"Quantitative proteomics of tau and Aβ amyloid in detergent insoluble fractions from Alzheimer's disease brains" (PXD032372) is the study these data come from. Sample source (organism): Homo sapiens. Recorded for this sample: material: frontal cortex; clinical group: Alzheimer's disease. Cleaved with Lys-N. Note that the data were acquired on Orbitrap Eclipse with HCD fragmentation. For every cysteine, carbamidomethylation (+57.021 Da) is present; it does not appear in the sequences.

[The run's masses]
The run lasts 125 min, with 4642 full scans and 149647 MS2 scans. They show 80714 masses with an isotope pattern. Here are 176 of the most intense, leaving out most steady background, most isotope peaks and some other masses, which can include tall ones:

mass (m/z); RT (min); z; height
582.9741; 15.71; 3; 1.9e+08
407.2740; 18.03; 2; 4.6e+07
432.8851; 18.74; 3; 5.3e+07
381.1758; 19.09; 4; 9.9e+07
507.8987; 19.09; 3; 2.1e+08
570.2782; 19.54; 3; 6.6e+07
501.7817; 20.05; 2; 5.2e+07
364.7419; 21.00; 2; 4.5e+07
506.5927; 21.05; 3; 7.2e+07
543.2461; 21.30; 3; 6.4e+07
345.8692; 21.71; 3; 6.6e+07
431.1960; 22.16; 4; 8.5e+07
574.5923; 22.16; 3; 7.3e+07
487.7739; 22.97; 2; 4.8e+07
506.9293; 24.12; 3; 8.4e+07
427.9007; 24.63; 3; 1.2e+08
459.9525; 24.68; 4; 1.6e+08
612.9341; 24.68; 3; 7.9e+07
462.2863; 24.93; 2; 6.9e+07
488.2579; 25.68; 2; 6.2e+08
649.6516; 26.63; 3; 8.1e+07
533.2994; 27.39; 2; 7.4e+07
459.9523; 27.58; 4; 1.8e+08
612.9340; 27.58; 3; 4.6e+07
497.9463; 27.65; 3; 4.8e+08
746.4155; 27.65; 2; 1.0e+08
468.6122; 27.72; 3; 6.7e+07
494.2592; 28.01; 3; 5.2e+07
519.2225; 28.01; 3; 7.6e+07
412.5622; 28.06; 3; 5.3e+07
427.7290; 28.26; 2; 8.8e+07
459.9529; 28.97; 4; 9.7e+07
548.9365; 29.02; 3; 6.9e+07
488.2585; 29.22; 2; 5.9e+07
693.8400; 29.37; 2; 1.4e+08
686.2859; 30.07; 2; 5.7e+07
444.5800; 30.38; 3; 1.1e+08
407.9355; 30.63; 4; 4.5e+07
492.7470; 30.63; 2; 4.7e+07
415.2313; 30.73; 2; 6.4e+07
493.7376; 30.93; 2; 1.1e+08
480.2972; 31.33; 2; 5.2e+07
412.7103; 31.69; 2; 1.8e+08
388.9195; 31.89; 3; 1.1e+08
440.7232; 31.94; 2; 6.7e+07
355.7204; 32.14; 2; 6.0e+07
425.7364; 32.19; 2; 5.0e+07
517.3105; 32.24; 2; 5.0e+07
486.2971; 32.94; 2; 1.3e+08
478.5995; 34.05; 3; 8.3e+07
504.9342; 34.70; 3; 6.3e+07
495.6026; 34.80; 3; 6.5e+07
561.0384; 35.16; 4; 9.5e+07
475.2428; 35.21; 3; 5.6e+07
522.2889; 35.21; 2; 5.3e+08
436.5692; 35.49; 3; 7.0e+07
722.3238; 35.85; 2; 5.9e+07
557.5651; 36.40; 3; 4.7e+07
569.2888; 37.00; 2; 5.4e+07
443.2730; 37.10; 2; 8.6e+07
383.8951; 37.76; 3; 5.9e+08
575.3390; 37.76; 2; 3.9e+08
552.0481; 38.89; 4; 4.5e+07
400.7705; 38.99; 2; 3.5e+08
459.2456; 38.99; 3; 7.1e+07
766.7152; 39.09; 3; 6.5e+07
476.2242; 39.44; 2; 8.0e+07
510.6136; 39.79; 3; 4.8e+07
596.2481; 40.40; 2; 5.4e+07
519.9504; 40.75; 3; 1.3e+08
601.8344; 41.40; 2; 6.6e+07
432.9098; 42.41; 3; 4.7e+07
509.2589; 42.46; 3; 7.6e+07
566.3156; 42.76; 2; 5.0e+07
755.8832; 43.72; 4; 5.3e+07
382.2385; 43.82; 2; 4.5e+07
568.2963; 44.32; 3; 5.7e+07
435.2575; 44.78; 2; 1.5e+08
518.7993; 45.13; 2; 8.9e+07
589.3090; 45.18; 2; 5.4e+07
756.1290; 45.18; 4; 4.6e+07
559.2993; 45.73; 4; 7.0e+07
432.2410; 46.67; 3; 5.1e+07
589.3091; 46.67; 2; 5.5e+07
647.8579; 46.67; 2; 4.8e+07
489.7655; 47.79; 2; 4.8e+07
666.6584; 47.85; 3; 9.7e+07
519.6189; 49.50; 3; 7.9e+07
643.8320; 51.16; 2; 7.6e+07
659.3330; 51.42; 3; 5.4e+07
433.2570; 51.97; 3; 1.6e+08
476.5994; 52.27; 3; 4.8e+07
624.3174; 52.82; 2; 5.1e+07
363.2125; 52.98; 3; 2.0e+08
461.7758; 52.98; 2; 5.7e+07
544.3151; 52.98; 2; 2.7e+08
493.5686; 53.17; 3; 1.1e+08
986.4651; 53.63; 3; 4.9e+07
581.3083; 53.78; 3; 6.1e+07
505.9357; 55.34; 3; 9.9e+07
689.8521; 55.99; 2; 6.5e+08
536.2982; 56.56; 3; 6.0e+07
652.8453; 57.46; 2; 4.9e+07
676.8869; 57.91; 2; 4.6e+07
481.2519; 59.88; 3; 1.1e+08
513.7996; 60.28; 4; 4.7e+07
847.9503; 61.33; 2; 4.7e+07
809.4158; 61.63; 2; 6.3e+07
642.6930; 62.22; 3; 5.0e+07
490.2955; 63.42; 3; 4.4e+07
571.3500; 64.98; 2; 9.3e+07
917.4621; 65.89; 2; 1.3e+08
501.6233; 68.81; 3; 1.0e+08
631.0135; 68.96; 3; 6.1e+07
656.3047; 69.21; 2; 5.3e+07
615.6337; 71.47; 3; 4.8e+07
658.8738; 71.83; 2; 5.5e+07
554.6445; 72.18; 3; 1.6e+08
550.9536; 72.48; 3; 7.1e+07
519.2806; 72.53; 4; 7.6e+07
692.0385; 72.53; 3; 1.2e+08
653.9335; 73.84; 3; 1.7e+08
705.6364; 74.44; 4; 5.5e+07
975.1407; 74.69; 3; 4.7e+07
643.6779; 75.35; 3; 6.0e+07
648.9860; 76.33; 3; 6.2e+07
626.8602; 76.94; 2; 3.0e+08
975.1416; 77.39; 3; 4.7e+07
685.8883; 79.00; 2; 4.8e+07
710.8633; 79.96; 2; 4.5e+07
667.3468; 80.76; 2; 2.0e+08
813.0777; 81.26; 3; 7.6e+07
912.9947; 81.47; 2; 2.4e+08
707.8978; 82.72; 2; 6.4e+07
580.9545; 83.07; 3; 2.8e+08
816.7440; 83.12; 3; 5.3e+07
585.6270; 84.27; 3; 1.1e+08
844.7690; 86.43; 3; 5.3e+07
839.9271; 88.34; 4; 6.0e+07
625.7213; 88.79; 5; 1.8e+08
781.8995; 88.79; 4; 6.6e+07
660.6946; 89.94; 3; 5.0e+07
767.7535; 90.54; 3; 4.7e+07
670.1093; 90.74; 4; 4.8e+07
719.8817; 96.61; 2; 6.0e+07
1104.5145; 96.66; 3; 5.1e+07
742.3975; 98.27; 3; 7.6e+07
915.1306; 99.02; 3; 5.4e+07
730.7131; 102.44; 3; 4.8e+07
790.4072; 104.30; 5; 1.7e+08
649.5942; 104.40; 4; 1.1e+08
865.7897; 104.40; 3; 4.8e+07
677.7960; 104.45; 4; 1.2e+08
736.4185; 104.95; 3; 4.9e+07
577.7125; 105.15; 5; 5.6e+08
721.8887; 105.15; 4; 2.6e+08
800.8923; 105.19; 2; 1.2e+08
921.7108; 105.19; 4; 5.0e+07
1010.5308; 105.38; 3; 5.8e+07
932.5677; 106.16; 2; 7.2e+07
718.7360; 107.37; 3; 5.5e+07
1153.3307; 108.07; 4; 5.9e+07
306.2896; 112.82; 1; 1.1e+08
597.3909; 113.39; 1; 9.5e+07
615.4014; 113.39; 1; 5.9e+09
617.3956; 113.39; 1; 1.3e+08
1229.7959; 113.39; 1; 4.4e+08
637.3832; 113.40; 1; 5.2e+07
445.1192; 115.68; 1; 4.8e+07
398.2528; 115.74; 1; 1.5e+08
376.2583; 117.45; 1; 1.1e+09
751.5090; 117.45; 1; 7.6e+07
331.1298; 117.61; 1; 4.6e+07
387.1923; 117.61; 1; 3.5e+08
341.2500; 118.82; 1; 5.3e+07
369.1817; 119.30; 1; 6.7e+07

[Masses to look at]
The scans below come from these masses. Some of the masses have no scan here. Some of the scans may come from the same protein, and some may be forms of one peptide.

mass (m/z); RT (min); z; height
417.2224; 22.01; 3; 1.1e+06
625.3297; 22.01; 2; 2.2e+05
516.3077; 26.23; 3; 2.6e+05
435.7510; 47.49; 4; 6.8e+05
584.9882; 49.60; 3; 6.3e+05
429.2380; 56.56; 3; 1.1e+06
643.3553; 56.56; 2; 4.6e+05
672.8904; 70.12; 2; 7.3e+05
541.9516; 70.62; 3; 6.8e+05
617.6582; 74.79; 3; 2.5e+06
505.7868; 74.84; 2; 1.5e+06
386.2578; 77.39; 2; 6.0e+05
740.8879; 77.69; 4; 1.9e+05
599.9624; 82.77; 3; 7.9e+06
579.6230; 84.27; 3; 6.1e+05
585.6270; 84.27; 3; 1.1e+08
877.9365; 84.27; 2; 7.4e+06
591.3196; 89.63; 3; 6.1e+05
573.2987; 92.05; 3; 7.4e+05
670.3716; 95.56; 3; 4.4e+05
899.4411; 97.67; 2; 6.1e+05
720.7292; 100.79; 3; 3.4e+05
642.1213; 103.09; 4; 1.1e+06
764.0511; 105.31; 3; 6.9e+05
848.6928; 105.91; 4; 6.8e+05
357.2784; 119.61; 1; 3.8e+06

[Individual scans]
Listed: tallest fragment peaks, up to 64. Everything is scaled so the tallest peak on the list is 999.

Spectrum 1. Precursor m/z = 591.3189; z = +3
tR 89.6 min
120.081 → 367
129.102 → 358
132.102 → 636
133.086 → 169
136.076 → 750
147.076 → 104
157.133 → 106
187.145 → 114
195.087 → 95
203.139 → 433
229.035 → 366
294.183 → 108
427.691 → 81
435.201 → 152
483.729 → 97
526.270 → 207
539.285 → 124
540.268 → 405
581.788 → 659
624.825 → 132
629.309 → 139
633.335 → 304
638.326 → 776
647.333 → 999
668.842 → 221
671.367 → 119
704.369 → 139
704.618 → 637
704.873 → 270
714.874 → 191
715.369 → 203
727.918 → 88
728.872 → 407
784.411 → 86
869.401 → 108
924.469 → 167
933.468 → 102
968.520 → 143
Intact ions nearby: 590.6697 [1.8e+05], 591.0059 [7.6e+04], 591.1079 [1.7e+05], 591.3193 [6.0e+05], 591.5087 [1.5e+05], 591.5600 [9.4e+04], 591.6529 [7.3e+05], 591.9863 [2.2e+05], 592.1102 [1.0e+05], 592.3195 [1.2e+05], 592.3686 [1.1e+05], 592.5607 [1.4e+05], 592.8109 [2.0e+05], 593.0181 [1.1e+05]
Fragment matches: 132.102: y1 +L, 203.139: y2 +A, 869.401: b8, 435.201: b8++, 483.729: b9++ +P, 540.268: b10++ +I, 647.333: b12++ +TL, 728.872: b13++ +Y, 581.788: b11-H2O++, 638.326: b12-H2O++, 136.076: immonium Y
Match: KALGSDHCPITLYLAL (fairly high, 90%)
From: DNA repair nuclease/redox regulator APEX1 (APEX1, P27695)

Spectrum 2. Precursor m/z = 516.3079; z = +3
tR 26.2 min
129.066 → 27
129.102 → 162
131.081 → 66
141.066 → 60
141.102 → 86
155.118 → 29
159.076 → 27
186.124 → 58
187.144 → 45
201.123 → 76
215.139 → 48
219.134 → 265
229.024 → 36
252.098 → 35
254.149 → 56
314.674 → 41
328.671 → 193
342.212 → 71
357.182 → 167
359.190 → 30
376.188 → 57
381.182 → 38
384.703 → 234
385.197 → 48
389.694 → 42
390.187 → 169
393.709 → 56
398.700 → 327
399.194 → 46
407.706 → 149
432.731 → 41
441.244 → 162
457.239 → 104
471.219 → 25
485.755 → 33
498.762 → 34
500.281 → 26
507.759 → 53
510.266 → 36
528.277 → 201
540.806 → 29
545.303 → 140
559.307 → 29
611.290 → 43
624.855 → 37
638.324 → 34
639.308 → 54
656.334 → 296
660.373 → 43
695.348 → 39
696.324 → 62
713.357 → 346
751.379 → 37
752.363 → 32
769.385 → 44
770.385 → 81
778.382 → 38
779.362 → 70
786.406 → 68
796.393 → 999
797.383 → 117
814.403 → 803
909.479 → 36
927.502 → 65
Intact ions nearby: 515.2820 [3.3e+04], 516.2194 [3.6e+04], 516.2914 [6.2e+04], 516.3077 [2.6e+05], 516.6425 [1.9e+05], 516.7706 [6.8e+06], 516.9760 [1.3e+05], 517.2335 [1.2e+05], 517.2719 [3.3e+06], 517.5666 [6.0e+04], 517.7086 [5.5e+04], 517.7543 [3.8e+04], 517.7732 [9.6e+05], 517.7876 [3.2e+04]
Fragment matches: 540.806: y11++, 624.855: y13++ +PA, 660.373: y14++ +A, 201.123: y4-NH3++, 141.102: b3-H2O++
Match: KVAPAPARPSGPSKAL (low, 60%)
From: Coatomer subunit delta (ARCN1, P48444), if the peptide is right

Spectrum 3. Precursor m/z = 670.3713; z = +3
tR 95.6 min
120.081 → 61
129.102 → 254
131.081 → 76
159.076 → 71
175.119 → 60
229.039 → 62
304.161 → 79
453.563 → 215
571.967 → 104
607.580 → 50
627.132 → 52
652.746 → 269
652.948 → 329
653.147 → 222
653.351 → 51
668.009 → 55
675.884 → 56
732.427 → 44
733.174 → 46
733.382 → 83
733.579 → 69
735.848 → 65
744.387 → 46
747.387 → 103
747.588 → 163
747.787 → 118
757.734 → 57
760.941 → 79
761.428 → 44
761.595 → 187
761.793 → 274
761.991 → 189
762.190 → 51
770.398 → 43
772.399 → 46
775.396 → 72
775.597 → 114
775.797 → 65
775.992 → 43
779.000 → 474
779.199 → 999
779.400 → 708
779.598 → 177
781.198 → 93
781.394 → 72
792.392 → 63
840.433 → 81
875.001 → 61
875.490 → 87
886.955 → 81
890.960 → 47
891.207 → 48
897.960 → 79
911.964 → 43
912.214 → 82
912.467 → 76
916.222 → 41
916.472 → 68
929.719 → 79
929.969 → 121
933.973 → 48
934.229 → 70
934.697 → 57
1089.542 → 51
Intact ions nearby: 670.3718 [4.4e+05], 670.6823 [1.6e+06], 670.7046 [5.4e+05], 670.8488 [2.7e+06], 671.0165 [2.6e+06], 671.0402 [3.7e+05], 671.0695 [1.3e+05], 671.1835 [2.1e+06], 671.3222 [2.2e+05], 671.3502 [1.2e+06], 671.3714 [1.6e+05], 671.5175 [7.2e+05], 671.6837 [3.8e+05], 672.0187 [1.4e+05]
Fragment matches: 675.884: b12++, 732.427: b13++ +L, 760.941: b14++ +G, 875.001: b16++ +LD
Match: KSAPDQEVRILLLGLDNAG (low, 60%)
From: ADP-ribosylation factor-like protein 3 (ARL3, P36405), if the peptide is right

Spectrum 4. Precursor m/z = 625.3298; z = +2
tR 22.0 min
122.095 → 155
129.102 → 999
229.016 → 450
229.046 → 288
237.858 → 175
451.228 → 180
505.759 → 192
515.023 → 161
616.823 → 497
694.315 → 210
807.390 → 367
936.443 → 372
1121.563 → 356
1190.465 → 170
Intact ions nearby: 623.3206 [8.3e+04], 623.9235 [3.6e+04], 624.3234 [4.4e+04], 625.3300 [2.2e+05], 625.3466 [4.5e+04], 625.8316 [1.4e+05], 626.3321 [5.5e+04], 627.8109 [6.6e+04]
Fragment matches: 451.228: y3 +FRE, 694.315: y5 +NE, 807.390: y6 +L, 936.443: y7 +E, 1121.563: y9 +GK, 616.823: parent-NH3++
Match: KGKELNEFRE (high, 99%)
From: Prefoldin subunit 2 (PFDN2, Q9UHV9)

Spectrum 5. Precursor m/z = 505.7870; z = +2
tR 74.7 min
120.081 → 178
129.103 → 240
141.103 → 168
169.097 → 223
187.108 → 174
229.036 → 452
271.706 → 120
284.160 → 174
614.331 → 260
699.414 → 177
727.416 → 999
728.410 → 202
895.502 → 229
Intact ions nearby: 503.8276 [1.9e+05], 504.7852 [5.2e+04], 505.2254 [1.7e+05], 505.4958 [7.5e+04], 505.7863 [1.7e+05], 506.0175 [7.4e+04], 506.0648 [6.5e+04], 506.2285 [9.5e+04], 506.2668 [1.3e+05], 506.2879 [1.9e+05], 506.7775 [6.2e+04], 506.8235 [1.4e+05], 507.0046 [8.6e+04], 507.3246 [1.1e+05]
Fragment matches: 187.108: y2 +AP, 284.160: y3 +P, 614.331: b5, 727.416: b6 +I, 895.502: b8 +PA, 169.097: y2-H2O
Match: KIWADIPAP (high, 99%)
From: Alpha-aminoadipic semialdehyde dehydrogenase (ALDH7A1, P49419)

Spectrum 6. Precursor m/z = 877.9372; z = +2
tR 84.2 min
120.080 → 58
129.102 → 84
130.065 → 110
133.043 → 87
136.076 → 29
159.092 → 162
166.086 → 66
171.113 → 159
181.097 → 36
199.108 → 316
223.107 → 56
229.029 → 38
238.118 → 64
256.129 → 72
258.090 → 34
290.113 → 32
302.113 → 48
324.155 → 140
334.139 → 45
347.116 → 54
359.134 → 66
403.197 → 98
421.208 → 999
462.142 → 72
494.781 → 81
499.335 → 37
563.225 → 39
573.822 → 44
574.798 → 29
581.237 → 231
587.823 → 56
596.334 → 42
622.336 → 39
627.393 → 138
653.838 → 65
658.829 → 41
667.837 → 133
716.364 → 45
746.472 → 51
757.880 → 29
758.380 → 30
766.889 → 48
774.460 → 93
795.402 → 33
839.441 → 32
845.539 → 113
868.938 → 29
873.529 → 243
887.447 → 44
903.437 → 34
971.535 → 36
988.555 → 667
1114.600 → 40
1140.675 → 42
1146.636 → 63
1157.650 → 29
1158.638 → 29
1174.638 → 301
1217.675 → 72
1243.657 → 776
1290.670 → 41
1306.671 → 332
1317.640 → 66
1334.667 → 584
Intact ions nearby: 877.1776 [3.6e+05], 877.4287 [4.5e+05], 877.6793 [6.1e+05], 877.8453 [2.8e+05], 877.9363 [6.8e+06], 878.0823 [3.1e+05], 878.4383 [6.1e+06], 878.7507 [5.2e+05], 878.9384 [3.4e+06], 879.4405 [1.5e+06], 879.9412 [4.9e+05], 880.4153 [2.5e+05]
Fragment matches: 166.086: y1 +F, 223.107: y2 +G, 324.155: y3 +T, 421.208: y4 +P, 581.237: y5 +C, 499.335: b4, 627.393: b5 +Q, 774.460: b6 +F, 873.529: b7 +V, 988.555: b8 +D, 494.781: b8++, 1174.638: b9 +W, 587.823: b9++, 1334.667: b10 +C, 667.837: b10++, 716.364: b11++ +P, 766.889: b12++ +T, 795.402: b13++ +G, 403.197: y4-H2O, 563.225: y5-H2O, 971.535: b8-NH3, 1317.640: b10-NH3, 658.829: b10-H2O++, 757.880: b12-H2O++, 758.380: b12-NH3++, 746.472: a6, 845.539: a7, 1146.636: a9, 1306.671: a10, 868.938: parent-H2O++, 171.113: PT-CO internal, 181.097: PT-H2O internal, 199.108: PT internal, 238.118: PTG-H2O internal, 256.129: PTG internal, 258.090: CP internal, 302.113: DW internal, 347.116: WC internal, 462.142: DWC internal, 120.080: immonium F, 133.043: immonium C(cam), 159.092: immonium W
Match: KRTIQFVDWCPTGF (high, 99%)
From: Tubulin alpha-1A chain (TUBA1A, Q71U36) (or a close relative)

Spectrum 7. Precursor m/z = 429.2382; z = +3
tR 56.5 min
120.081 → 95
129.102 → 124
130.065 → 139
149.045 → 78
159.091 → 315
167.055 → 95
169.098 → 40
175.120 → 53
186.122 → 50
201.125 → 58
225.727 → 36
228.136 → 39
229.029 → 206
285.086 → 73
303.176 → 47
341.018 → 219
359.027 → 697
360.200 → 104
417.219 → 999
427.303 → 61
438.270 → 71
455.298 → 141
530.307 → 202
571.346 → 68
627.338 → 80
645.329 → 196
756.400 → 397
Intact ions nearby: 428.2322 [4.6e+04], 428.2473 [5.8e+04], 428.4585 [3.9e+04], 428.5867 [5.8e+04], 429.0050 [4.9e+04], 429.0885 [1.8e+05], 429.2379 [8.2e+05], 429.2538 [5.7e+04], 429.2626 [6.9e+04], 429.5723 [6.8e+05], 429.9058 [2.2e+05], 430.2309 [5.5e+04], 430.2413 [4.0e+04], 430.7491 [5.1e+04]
Fragment matches: 175.120: y1 +R, 303.176: y2 +Q, 360.200: y3 +G, 417.219: y4 +G, 530.307: y5 +I, 645.329: y6 +D, 455.298: b4, 756.400: b6 +WD, 438.270: b4-NH3, 427.303: a4, 228.136: LN internal, 159.091: immonium W
Match: KLNVWDIGGQR (high, 99%)
From: ADP-ribosylation factor-like protein 3 (ARL3, P36405)

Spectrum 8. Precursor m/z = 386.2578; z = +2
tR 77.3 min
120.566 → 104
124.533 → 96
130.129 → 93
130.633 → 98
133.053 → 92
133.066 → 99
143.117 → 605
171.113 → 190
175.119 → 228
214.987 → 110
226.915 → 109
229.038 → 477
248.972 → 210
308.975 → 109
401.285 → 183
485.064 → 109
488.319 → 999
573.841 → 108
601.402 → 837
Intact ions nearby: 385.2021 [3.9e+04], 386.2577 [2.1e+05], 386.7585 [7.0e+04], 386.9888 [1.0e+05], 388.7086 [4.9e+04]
Fragment matches: 175.119: y1 +R, 401.285: y3 +IL, 488.319: y4 +S, 601.402: y5 +L, 171.113: b2 +GL, 143.117: a2
Match: GLLSILR (high, 98%)
From: ADP-ribosylation factor-like protein 3 (ARL3, P36405) (or a close relative)

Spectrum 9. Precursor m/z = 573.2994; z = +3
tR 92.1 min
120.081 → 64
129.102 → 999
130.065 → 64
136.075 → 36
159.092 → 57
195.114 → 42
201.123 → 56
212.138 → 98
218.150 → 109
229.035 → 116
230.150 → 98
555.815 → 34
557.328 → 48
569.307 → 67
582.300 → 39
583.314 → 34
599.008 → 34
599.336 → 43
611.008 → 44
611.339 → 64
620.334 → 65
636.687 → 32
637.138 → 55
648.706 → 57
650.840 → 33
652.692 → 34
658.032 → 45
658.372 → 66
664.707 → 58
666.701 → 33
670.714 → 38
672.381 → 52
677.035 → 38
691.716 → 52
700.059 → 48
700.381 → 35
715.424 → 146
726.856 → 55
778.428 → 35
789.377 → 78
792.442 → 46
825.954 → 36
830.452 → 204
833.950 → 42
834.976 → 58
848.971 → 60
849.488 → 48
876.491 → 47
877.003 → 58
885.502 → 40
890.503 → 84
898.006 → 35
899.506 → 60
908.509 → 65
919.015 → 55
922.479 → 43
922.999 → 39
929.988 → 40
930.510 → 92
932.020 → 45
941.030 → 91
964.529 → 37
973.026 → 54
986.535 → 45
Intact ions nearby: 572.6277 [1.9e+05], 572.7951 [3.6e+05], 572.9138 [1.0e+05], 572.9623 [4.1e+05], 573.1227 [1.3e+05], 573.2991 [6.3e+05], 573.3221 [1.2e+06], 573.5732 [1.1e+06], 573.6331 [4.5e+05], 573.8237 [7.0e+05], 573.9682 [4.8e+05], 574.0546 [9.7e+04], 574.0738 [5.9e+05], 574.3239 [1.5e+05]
Fragment matches: 715.424: y6, 830.452: y7 +D, 789.377: b6, 159.092: immonium W
Match: KICSWNVDGLRAWI (low, 60%)
From: DNA repair nuclease/redox regulator APEX1 (APEX1, P27695), if the peptide is right

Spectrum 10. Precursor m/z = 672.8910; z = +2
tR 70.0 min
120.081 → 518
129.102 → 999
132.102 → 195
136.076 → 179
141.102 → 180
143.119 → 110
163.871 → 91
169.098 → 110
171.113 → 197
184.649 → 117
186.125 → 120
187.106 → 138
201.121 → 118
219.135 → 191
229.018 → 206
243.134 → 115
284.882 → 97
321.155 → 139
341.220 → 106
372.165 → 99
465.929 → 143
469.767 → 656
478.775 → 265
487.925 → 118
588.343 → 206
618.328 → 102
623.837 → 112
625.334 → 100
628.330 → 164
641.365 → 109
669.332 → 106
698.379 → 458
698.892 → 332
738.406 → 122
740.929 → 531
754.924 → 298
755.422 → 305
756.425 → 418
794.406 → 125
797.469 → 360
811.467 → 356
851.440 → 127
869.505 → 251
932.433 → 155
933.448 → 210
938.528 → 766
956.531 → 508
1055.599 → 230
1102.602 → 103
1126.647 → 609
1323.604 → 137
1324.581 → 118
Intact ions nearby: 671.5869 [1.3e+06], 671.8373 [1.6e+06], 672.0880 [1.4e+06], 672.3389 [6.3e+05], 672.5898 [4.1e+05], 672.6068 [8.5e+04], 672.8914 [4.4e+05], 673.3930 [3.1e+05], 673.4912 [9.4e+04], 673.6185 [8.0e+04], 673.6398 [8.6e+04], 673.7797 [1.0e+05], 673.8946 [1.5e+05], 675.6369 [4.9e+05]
Fragment matches: 219.135: y2 +VT, 186.125: b2 +KG, 756.425: b8, 869.505: b9 +I, 956.531: b10 +S, 478.775: b10++, 1055.599: b11 +V, 1126.647: b12 +A, 201.121: y2-H2O, 169.098: b2-NH3, 625.334: b7-H2O, 738.406: b8-H2O, 938.528: b10-H2O, 469.767: b10-H2O++
Match: KGAPTTSLISVAVT (fairly high, 90%)
From: Alpha-aminoadipic semialdehyde dehydrogenase (ALDH7A1, P49419)

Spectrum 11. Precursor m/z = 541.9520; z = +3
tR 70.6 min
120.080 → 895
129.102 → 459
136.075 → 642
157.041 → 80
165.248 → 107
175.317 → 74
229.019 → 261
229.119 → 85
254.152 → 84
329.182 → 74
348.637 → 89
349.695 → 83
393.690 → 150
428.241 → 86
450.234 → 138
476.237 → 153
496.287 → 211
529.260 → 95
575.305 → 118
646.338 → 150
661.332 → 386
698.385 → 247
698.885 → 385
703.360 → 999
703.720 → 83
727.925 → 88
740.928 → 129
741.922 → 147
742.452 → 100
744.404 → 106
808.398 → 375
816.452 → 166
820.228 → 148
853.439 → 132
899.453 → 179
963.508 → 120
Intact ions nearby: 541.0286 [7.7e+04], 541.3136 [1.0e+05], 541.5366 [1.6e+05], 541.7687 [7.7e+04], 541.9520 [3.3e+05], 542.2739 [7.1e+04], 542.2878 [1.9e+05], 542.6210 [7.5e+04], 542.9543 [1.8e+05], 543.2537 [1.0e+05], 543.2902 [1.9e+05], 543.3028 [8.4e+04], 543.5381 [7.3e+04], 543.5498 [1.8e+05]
Fragment matches: 476.237: y4, 575.305: y5 +V, 646.338: y6 +A, 703.360: y7 +G, 816.452: y8 +L, 963.508: y9 +F, 661.332: b6, 808.398: b7 +F, 129.102: y1-H2O, 329.182: y3-H2O, 120.080: b2-H2O++, 496.287: b5-H2O, 744.404: b7-CH4SO, 229.119: VE internal
Match: KQAVSM(+15.99)FLGAVEEAK (fairly high, 90%)
From: Alpha-aminoadipic semialdehyde dehydrogenase (ALDH7A1, P49419)

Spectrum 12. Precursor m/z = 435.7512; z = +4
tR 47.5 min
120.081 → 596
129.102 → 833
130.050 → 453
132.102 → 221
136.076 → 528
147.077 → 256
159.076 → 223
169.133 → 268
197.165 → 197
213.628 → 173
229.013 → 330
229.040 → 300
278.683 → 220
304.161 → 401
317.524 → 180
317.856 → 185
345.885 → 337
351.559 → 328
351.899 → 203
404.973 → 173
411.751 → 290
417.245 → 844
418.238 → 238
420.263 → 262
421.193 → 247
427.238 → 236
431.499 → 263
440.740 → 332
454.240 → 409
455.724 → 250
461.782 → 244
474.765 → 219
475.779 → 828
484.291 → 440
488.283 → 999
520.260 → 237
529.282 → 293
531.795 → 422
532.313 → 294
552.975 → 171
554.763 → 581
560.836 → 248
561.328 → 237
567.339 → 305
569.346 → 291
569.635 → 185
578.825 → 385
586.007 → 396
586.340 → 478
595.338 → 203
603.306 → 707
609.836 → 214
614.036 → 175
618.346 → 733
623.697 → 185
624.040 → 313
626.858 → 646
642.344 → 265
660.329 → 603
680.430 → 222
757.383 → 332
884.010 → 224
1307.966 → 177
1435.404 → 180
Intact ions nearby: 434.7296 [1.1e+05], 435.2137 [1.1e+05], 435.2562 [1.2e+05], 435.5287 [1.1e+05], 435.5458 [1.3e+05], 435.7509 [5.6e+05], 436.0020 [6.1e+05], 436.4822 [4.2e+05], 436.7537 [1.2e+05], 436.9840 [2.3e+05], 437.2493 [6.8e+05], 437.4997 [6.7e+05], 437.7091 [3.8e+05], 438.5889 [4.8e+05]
Fragment matches: 304.161: y2 +RE, 417.245: y3 +L, 488.283: y4 +A, 603.306: y5 +D, 660.329: y6 +G, 578.825: y10++, 420.263: b7++, 484.291: b8++ +Q, 569.346: b10++ +IG, 626.858: b11++ +D, 418.238: b11+++, 130.050: y1-H2O, 454.240: b4-NH3, 411.751: b7-NH3++, 475.779: b8-NH3++, 560.836: b10-NH3++, 618.346: b11-NH3++, 431.499: parent-NH3++++
Match: KRGEIVRQIGDALRE (high, 99%)
From: Alpha-aminoadipic semialdehyde dehydrogenase (ALDH7A1, P49419)

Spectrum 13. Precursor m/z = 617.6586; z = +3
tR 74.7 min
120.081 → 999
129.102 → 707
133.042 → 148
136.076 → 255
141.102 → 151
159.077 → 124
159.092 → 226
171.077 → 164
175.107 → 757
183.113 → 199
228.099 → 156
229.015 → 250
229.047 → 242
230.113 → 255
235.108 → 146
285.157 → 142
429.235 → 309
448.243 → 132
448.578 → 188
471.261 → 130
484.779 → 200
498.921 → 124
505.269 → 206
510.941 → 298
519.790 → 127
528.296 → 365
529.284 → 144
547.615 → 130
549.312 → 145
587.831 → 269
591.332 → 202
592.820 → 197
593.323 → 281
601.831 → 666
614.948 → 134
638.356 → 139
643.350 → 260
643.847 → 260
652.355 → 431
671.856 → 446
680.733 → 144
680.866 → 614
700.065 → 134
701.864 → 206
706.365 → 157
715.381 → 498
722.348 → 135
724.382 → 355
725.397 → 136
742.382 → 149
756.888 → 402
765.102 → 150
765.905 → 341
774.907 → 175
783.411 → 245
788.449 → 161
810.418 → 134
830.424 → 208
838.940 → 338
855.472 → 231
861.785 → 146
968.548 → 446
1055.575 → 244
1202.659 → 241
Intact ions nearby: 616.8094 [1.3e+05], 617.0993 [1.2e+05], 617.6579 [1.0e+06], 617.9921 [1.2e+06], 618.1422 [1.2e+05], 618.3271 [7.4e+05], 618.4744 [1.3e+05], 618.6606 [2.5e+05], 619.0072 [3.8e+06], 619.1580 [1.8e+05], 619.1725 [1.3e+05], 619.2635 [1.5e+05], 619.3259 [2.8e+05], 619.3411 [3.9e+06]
Fragment matches: 175.107: y2 +VG, 742.382: b6, 855.472: b7 +L, 968.548: b8 +L, 484.779: b8++, 1055.575: b9 +S, 528.296: b9++, 1202.659: b10 +F, 601.831: b10++, 652.355: b11++ +T, 680.866: b12++ +G, 724.382: b13++ +S, 774.907: b14++ +T, 838.940: b15++ +Q, 285.157: y3-H2O, 519.790: b9-NH3++, 592.820: b10-H2O++, 593.323: b10-NH3++, 643.350: b11-H2O++, 643.847: b11-NH3++, 671.856: b12-H2O++, 715.381: b13-H2O++, 765.905: b14-H2O++, 830.424: b15-NH3++, 159.077: TG internal, 230.113: TQ internal, 235.108: SF internal, 120.081: immonium F
Match: KDERVNLLSFTGSTQVG (high, 99%)
From: Alpha-aminoadipic semialdehyde dehydrogenase (ALDH7A1, P49419)

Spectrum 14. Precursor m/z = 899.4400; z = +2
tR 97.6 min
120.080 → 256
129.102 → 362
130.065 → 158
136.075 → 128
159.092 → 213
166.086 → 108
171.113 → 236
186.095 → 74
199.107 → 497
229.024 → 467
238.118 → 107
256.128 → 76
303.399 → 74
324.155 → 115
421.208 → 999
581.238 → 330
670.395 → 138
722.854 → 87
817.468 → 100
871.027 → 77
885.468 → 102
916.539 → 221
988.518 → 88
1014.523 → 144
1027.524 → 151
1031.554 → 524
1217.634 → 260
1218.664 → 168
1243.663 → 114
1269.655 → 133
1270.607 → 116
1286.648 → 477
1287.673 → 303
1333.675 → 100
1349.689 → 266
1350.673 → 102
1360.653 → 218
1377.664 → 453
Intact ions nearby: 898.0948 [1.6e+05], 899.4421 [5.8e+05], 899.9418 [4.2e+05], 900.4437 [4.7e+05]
Fragment matches: 166.086: y1 +F, 324.155: y3 +TG, 421.208: y4 +P, 581.238: y5 +C, 670.395: b5, 817.468: b6 +F, 916.539: b7 +V, 1031.554: b8 +D, 1217.634: b9 +W, 1377.664: b10 +C, 1014.523: b8-NH3, 1360.653: b10-NH3, 171.113: PT-CO internal, 199.107: PT internal, 238.118: PTG-H2O internal, 256.128: PTG internal, 120.080: immonium F, 159.092: immonium W
Match: (+43.01)-KRTIQFVDWCPTGF (very low, 25%); else K(+43.01)RTIQFVDWCPTGF (very low, 15%)
From: Tubulin alpha-1A chain (TUBA1A, Q71U36) (or a close relative), if the peptide is right

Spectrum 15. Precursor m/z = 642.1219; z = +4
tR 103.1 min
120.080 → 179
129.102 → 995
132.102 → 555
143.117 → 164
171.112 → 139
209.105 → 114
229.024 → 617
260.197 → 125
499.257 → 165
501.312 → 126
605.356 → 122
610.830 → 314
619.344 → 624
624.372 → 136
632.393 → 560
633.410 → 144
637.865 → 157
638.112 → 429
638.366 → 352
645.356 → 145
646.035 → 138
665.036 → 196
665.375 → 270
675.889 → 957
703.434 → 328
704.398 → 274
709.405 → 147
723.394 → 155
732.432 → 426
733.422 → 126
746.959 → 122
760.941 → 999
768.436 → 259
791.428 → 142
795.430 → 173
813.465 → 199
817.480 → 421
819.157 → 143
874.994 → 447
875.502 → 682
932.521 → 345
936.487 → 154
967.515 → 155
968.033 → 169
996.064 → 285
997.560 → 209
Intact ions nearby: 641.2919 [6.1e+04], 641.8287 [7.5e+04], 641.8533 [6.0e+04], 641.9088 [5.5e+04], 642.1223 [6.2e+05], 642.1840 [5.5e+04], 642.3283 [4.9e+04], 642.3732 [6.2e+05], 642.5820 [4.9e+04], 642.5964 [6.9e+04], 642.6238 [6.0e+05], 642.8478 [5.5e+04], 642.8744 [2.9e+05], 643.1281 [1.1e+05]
Fragment matches: 132.102: y1 +L, 632.393: y6, 703.434: y7 +A, 817.480: y8 +N, 932.521: y9 +D, 499.257: b5, 619.344: b11++, 675.889: b12++ +L, 732.432: b13++ +L, 760.941: b14++ +G, 874.994: b16++ +LD, 645.356: b18+++ +NA, 996.064: b19++ +G, 610.830: b11-NH3++, 637.865: parent-NH3++++, 143.117: LG-CO internal, 171.112: LG internal, 638.112: parent-NH3++++ isotope, 638.366: parent-NH3++++ 2nd isotope, 875.502: b16++ isotope
Match: KSAPDQEVRILLLGLDNAGKTTLL (fairly high, 90%)
From: ADP-ribosylation factor-like protein 3 (ARL3, P36405)

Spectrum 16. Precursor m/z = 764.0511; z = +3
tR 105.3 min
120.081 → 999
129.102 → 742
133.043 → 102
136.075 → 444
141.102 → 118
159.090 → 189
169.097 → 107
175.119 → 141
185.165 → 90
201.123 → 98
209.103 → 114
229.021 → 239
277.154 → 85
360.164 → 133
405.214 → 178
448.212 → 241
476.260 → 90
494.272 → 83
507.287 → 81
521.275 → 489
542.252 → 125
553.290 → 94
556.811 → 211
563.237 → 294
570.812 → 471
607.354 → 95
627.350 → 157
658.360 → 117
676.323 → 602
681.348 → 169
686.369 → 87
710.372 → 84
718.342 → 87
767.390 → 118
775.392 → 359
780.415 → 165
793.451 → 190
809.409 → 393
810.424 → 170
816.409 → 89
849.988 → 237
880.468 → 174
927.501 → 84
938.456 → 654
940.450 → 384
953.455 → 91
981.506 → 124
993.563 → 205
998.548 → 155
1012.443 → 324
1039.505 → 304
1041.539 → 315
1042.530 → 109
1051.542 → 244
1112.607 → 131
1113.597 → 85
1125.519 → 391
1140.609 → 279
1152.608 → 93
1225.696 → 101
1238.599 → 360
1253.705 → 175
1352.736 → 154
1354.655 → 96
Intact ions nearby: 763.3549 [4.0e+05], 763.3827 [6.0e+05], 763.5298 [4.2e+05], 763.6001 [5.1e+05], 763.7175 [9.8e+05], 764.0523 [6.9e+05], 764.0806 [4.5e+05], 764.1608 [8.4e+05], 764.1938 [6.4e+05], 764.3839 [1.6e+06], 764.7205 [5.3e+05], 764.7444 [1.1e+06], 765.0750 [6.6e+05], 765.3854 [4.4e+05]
Fragment matches: 175.119: y1 +R, 448.212: y4 +SAD, 563.237: y5 +D, 676.323: y6 +I, 775.392: y7 +V, 938.456: y8 +Y, 1051.542: y9 +I, 1012.443: b8, 1125.519: b9 +I, 1238.599: b10 +L, 120.081: immonium F, 136.075: immonium Y
Match: KNYFENTDILIYVIDSADR with an M+1 precursor (high, 99%)
From: ADP-ribosylation factor-like protein 3 (ARL3, P36405)

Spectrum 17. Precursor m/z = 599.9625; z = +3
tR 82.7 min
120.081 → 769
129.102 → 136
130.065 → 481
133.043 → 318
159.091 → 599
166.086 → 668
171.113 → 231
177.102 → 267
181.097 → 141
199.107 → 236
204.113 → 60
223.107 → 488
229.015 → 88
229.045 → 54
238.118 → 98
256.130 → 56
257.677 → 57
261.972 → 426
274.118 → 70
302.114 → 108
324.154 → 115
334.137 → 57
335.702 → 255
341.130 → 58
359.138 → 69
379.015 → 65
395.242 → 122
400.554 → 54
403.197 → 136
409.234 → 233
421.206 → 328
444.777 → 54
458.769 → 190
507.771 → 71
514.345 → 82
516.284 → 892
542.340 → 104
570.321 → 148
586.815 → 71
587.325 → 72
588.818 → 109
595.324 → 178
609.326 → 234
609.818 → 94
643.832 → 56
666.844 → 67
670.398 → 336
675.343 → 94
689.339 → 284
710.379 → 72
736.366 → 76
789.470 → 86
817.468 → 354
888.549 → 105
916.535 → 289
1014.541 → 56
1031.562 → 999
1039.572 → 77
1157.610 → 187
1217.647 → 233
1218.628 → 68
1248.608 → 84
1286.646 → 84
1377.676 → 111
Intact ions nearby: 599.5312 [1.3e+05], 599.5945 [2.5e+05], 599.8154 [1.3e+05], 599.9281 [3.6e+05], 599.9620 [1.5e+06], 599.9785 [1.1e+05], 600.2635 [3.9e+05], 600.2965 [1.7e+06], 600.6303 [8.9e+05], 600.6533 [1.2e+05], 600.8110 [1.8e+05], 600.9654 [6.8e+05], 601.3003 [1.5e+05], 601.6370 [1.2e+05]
Fragment matches: no ion series assigned
Match: unassigned

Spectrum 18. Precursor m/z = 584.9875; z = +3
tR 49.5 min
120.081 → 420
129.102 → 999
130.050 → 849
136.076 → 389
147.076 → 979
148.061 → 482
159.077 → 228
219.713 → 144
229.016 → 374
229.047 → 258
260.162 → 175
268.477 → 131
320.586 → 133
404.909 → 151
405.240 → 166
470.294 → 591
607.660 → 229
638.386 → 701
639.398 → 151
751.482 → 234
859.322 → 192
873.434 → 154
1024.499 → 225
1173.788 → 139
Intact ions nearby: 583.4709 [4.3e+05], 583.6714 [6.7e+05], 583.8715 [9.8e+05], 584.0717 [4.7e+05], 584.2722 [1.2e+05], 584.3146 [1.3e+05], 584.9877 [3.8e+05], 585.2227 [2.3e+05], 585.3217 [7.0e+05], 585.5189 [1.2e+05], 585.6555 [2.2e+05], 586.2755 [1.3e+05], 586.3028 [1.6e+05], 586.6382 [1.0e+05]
Fragment matches: 147.076: y1 +Q, 260.162: y2 +I, 873.434: y7, 470.294: b4, 638.386: b6 +PA, 751.482: b7 +L, 130.050: y1-NH3
Match: KEVLPALENNKEQIQ (fairly high, 90%)
From: Prefoldin subunit 2 (PFDN2, Q9UHV9)

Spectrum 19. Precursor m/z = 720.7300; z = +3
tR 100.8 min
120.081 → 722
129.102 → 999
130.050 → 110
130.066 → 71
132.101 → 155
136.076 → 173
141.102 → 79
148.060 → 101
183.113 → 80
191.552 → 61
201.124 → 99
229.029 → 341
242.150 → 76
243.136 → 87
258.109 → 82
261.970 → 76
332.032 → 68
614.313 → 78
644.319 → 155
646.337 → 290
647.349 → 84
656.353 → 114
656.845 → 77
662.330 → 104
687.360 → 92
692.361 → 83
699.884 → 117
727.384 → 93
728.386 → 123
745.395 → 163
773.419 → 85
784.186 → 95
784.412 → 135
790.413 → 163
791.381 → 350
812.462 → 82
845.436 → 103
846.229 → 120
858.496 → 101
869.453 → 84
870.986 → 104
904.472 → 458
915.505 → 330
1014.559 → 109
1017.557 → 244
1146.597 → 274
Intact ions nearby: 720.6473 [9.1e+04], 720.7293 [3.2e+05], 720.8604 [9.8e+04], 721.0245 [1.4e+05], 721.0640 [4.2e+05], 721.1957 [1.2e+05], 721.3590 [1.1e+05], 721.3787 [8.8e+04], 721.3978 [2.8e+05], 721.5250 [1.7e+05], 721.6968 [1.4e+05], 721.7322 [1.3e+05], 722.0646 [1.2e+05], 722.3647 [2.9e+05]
Fragment matches: 132.101: y1 +L, 646.337: y5, 745.395: y6 +V, 858.496: y7 +I, 915.505: y8 +G, 644.319: b5, 791.381: b6 +F, 904.472: b7 +L, 1017.557: b8 +L, 1146.597: b9 +E, 242.150: y2-H2O, 243.136: y2-NH3, 727.384: y6-H2O, 728.386: y6-NH3, 699.884: b12-NH3++, 258.109: EQ internal, 120.081: immonium F
Match: KNICQFLLEVGIVKEEQL (high, 99%)
From: Eukaryotic translation initiation factor 1b (EIF1B, O60739)

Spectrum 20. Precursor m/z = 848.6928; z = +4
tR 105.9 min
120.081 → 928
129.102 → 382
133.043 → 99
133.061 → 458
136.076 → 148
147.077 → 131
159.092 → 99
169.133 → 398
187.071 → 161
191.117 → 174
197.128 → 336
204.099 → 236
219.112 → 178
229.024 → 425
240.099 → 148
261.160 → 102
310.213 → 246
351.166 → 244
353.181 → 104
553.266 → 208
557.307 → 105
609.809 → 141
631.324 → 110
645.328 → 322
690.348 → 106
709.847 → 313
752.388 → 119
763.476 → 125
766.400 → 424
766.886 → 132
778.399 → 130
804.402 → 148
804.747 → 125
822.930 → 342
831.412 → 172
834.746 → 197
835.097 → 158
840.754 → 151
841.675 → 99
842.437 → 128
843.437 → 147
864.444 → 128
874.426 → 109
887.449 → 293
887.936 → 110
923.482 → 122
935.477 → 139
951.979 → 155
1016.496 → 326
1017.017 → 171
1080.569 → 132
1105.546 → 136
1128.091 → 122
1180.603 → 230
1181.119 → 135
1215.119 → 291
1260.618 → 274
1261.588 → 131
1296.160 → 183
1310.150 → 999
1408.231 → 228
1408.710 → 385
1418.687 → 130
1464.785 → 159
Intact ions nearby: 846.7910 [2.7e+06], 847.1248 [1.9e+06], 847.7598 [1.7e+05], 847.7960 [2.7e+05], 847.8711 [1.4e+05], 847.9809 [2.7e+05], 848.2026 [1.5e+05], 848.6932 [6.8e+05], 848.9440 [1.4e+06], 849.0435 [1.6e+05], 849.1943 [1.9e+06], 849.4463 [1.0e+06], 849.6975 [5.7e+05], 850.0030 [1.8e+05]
Fragment matches: 133.061: y1 +N, 204.099: y2 +A, 351.166: y3 +F, 690.348: b5, 553.266: b9++, 609.809: b10++ +L, 645.328: b11++ +A, 1418.687: b12 +E, 709.847: b12++, 766.400: b13++ +L, 822.930: b14++ +L, 887.449: b15++ +E, 951.979: b16++ +E, 1016.496: b17++ +E, 1180.603: b20++ +KLS, 1260.618: b21++ +C, 840.754: b21+++, 1310.150: b22++ +V, 1408.231: b24++ +PV, 187.071: y2-NH3, 831.412: b7-NH3, 1128.091: b19-H2O++, 169.133: VP-CO internal, 191.117: FA-CO internal, 197.128: VP internal, 219.112: FA internal, 261.160: IF internal, 310.213: PVL internal, 120.081: immonium F, 133.043: immonium C(cam)
Match: KRFEETGQELAELLEEEKLSCVPVLIFAN (high, 99%)
From: ADP-ribosylation factor-like protein 3 (ARL3, P36405)

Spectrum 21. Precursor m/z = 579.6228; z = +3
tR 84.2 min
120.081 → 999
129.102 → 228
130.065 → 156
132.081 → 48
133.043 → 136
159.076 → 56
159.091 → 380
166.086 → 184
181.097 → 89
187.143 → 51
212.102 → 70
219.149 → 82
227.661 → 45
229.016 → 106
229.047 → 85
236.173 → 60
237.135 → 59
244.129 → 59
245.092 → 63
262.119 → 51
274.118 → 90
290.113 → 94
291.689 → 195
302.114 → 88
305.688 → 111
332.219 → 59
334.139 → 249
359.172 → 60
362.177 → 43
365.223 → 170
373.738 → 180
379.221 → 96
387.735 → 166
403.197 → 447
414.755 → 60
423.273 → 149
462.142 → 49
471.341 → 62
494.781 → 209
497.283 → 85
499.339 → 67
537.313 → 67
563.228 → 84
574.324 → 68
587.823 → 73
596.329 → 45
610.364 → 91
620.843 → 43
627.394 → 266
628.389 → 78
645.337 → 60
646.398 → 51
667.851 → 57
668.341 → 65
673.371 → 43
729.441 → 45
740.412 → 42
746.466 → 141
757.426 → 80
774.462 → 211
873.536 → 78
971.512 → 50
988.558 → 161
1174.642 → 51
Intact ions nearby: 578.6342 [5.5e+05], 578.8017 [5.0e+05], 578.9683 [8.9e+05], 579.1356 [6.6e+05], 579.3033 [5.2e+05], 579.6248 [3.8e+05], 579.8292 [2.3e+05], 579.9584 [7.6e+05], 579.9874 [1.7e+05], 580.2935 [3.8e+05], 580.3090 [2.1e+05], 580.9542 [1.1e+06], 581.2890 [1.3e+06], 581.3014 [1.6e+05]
Relative to scan 6, this peptide measures about 18.01 Da lighter. Recurring here: that scan's b6, b7, b8, b8++, b9, b9++, b10++ and y1. Moved by the same mass: that scan's y4 to 403.197, y5 to 563.228.
Fragment matches: 166.086: y1 +F, 403.197: y4 +PT(-18.01)G, 563.228: y5 +C, 499.339: b4, 627.394: b5 +Q, 774.462: b6 +F, 387.735: b6++, 873.536: b7 +V, 988.558: b8 +D, 494.781: b8++, 1174.642: b9 +W, 587.823: b9++, 667.851: b10++ +C, 610.364: b5-NH3, 305.688: b5-NH3++, 757.426: b6-NH3, 379.221: b6-NH3++, 471.341: a4, 746.466: a6, 181.097: PT(-18.01) internal, 274.118: DW-CO internal, 302.114: DW internal, 462.142: DWC internal, 120.081: immonium F, 133.043: immonium C(cam), 159.091: immonium W
Match: KRTIQFVDWCPT(-18.01)GF (fairly high, 85%)
From: Tubulin alpha-1A chain (TUBA1A, Q71U36) (or a close relative)

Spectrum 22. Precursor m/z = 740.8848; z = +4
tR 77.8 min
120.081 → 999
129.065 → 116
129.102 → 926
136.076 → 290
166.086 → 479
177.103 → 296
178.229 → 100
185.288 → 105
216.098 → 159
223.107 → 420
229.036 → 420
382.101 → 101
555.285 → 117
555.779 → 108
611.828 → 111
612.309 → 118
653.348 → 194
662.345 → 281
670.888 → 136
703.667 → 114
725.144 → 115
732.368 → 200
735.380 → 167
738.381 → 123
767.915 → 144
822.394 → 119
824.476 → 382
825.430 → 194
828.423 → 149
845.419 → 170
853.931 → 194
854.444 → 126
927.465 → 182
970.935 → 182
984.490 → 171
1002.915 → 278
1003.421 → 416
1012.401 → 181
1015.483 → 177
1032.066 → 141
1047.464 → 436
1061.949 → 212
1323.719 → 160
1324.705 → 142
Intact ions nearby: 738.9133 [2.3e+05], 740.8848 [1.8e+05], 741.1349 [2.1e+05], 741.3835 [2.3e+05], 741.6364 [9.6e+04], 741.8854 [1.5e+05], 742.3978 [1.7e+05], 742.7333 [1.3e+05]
Fragment matches: 166.086: y1 +F, 223.107: y2 +G, 555.285: b10++, 611.828: b11++ +I, 662.345: b12++ +T, 825.430: b15++ +PTQ, 853.931: b16++ +G, 927.465: b17++ +F, 984.490: b18++ +N, 120.081: b2-H2O++, 653.348: b12-H2O++, 845.419: b16-NH3++
Match: KQLASEDISHITPTQGFNIKSVQSQGF (fairly high, 90%)
From: ADP-ribosylation factor-like protein 3 (ARL3, P36405)

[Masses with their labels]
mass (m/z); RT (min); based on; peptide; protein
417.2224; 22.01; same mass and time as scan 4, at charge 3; KGKELNEFRE; PFDN2
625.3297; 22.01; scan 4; KGKELNEFRE; PFDN2
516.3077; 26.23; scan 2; KVAPAPARPSGPSKAL (uncertain); ARCN1, if the peptide is right
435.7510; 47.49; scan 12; KRGEIVRQIGDALRE; ALDH7A1
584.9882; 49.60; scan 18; KEVLPALENNKEQIQ; PFDN2
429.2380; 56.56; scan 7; KLNVWDIGGQR; ARL3
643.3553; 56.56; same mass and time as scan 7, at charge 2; KLNVWDIGGQR; ARL3
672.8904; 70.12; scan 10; KGAPTTSLISVAVT; ALDH7A1
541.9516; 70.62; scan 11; KQAVSM(+15.99)FLGAVEEAK; ALDH7A1
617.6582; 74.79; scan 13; KDERVNLLSFTGSTQVG; ALDH7A1
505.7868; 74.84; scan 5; KIWADIPAP; ALDH7A1
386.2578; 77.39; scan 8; GLLSILR; ARL3 (or a close relative)
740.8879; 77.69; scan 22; KQLASEDISHITPTQGFNIKSVQSQGF; ARL3
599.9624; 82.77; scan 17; not assigned; -
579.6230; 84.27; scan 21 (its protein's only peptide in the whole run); KRTIQFVDWCPT(-18.01)GF; TUBA1A (or a close relative) (rests on one peptide)
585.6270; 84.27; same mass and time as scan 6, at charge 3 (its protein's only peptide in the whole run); KRTIQFVDWCPTGF; TUBA1A (or a close relative) (rests on one peptide)
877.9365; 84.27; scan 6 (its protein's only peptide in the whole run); KRTIQFVDWCPTGF; TUBA1A (or a close relative) (rests on one peptide)
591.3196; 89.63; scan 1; KALGSDHCPITLYLAL; APEX1
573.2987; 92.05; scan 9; KICSWNVDGLRAWI (uncertain); APEX1, if the peptide is right
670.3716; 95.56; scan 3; KSAPDQEVRILLLGLDNAG (uncertain); ARL3, if the peptide is right
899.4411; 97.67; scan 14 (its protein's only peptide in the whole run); (+43.01)-KRTIQFVDWCPTGF (only a guess); TUBA1A (or a close relative), if the peptide is right (rests on one peptide)
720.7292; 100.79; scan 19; KNICQFLLEVGIVKEEQL; EIF1B
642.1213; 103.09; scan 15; KSAPDQEVRILLLGLDNAGKTTLL; ARL3
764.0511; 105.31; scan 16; KNYFENTDILIYVIDSADR with an M+1 precursor; ARL3
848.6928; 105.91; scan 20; KRFEETGQELAELLEEEKLSCVPVLIFAN; ARL3
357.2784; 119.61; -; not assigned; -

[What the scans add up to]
- Scans 4 and 18: 2 peptides of Prefoldin subunit 2 (PFDN2, Q9UHV9). These scans cover residues 84-98 and 111-120 of its 154 residues.
- Scans 5, 10, 11, 12 and 13: 5 peptides of Alpha-aminoadipic semialdehyde dehydrogenase (ALDH7A1, P49419). These scans cover residues 100-123, 218-231, 263-279 and 375-389 of its 539 residues.
- Scans 7, 8, 15, 16, 20 and 22: 6 peptides of ADP-ribosylation factor-like protein 3 (ARL3, P36405). These scans cover residues 2-8, 11-72 and 79-126 of its 182 residues. 1 of the peptides could also come from a close relative. Scan 3 may belong here too.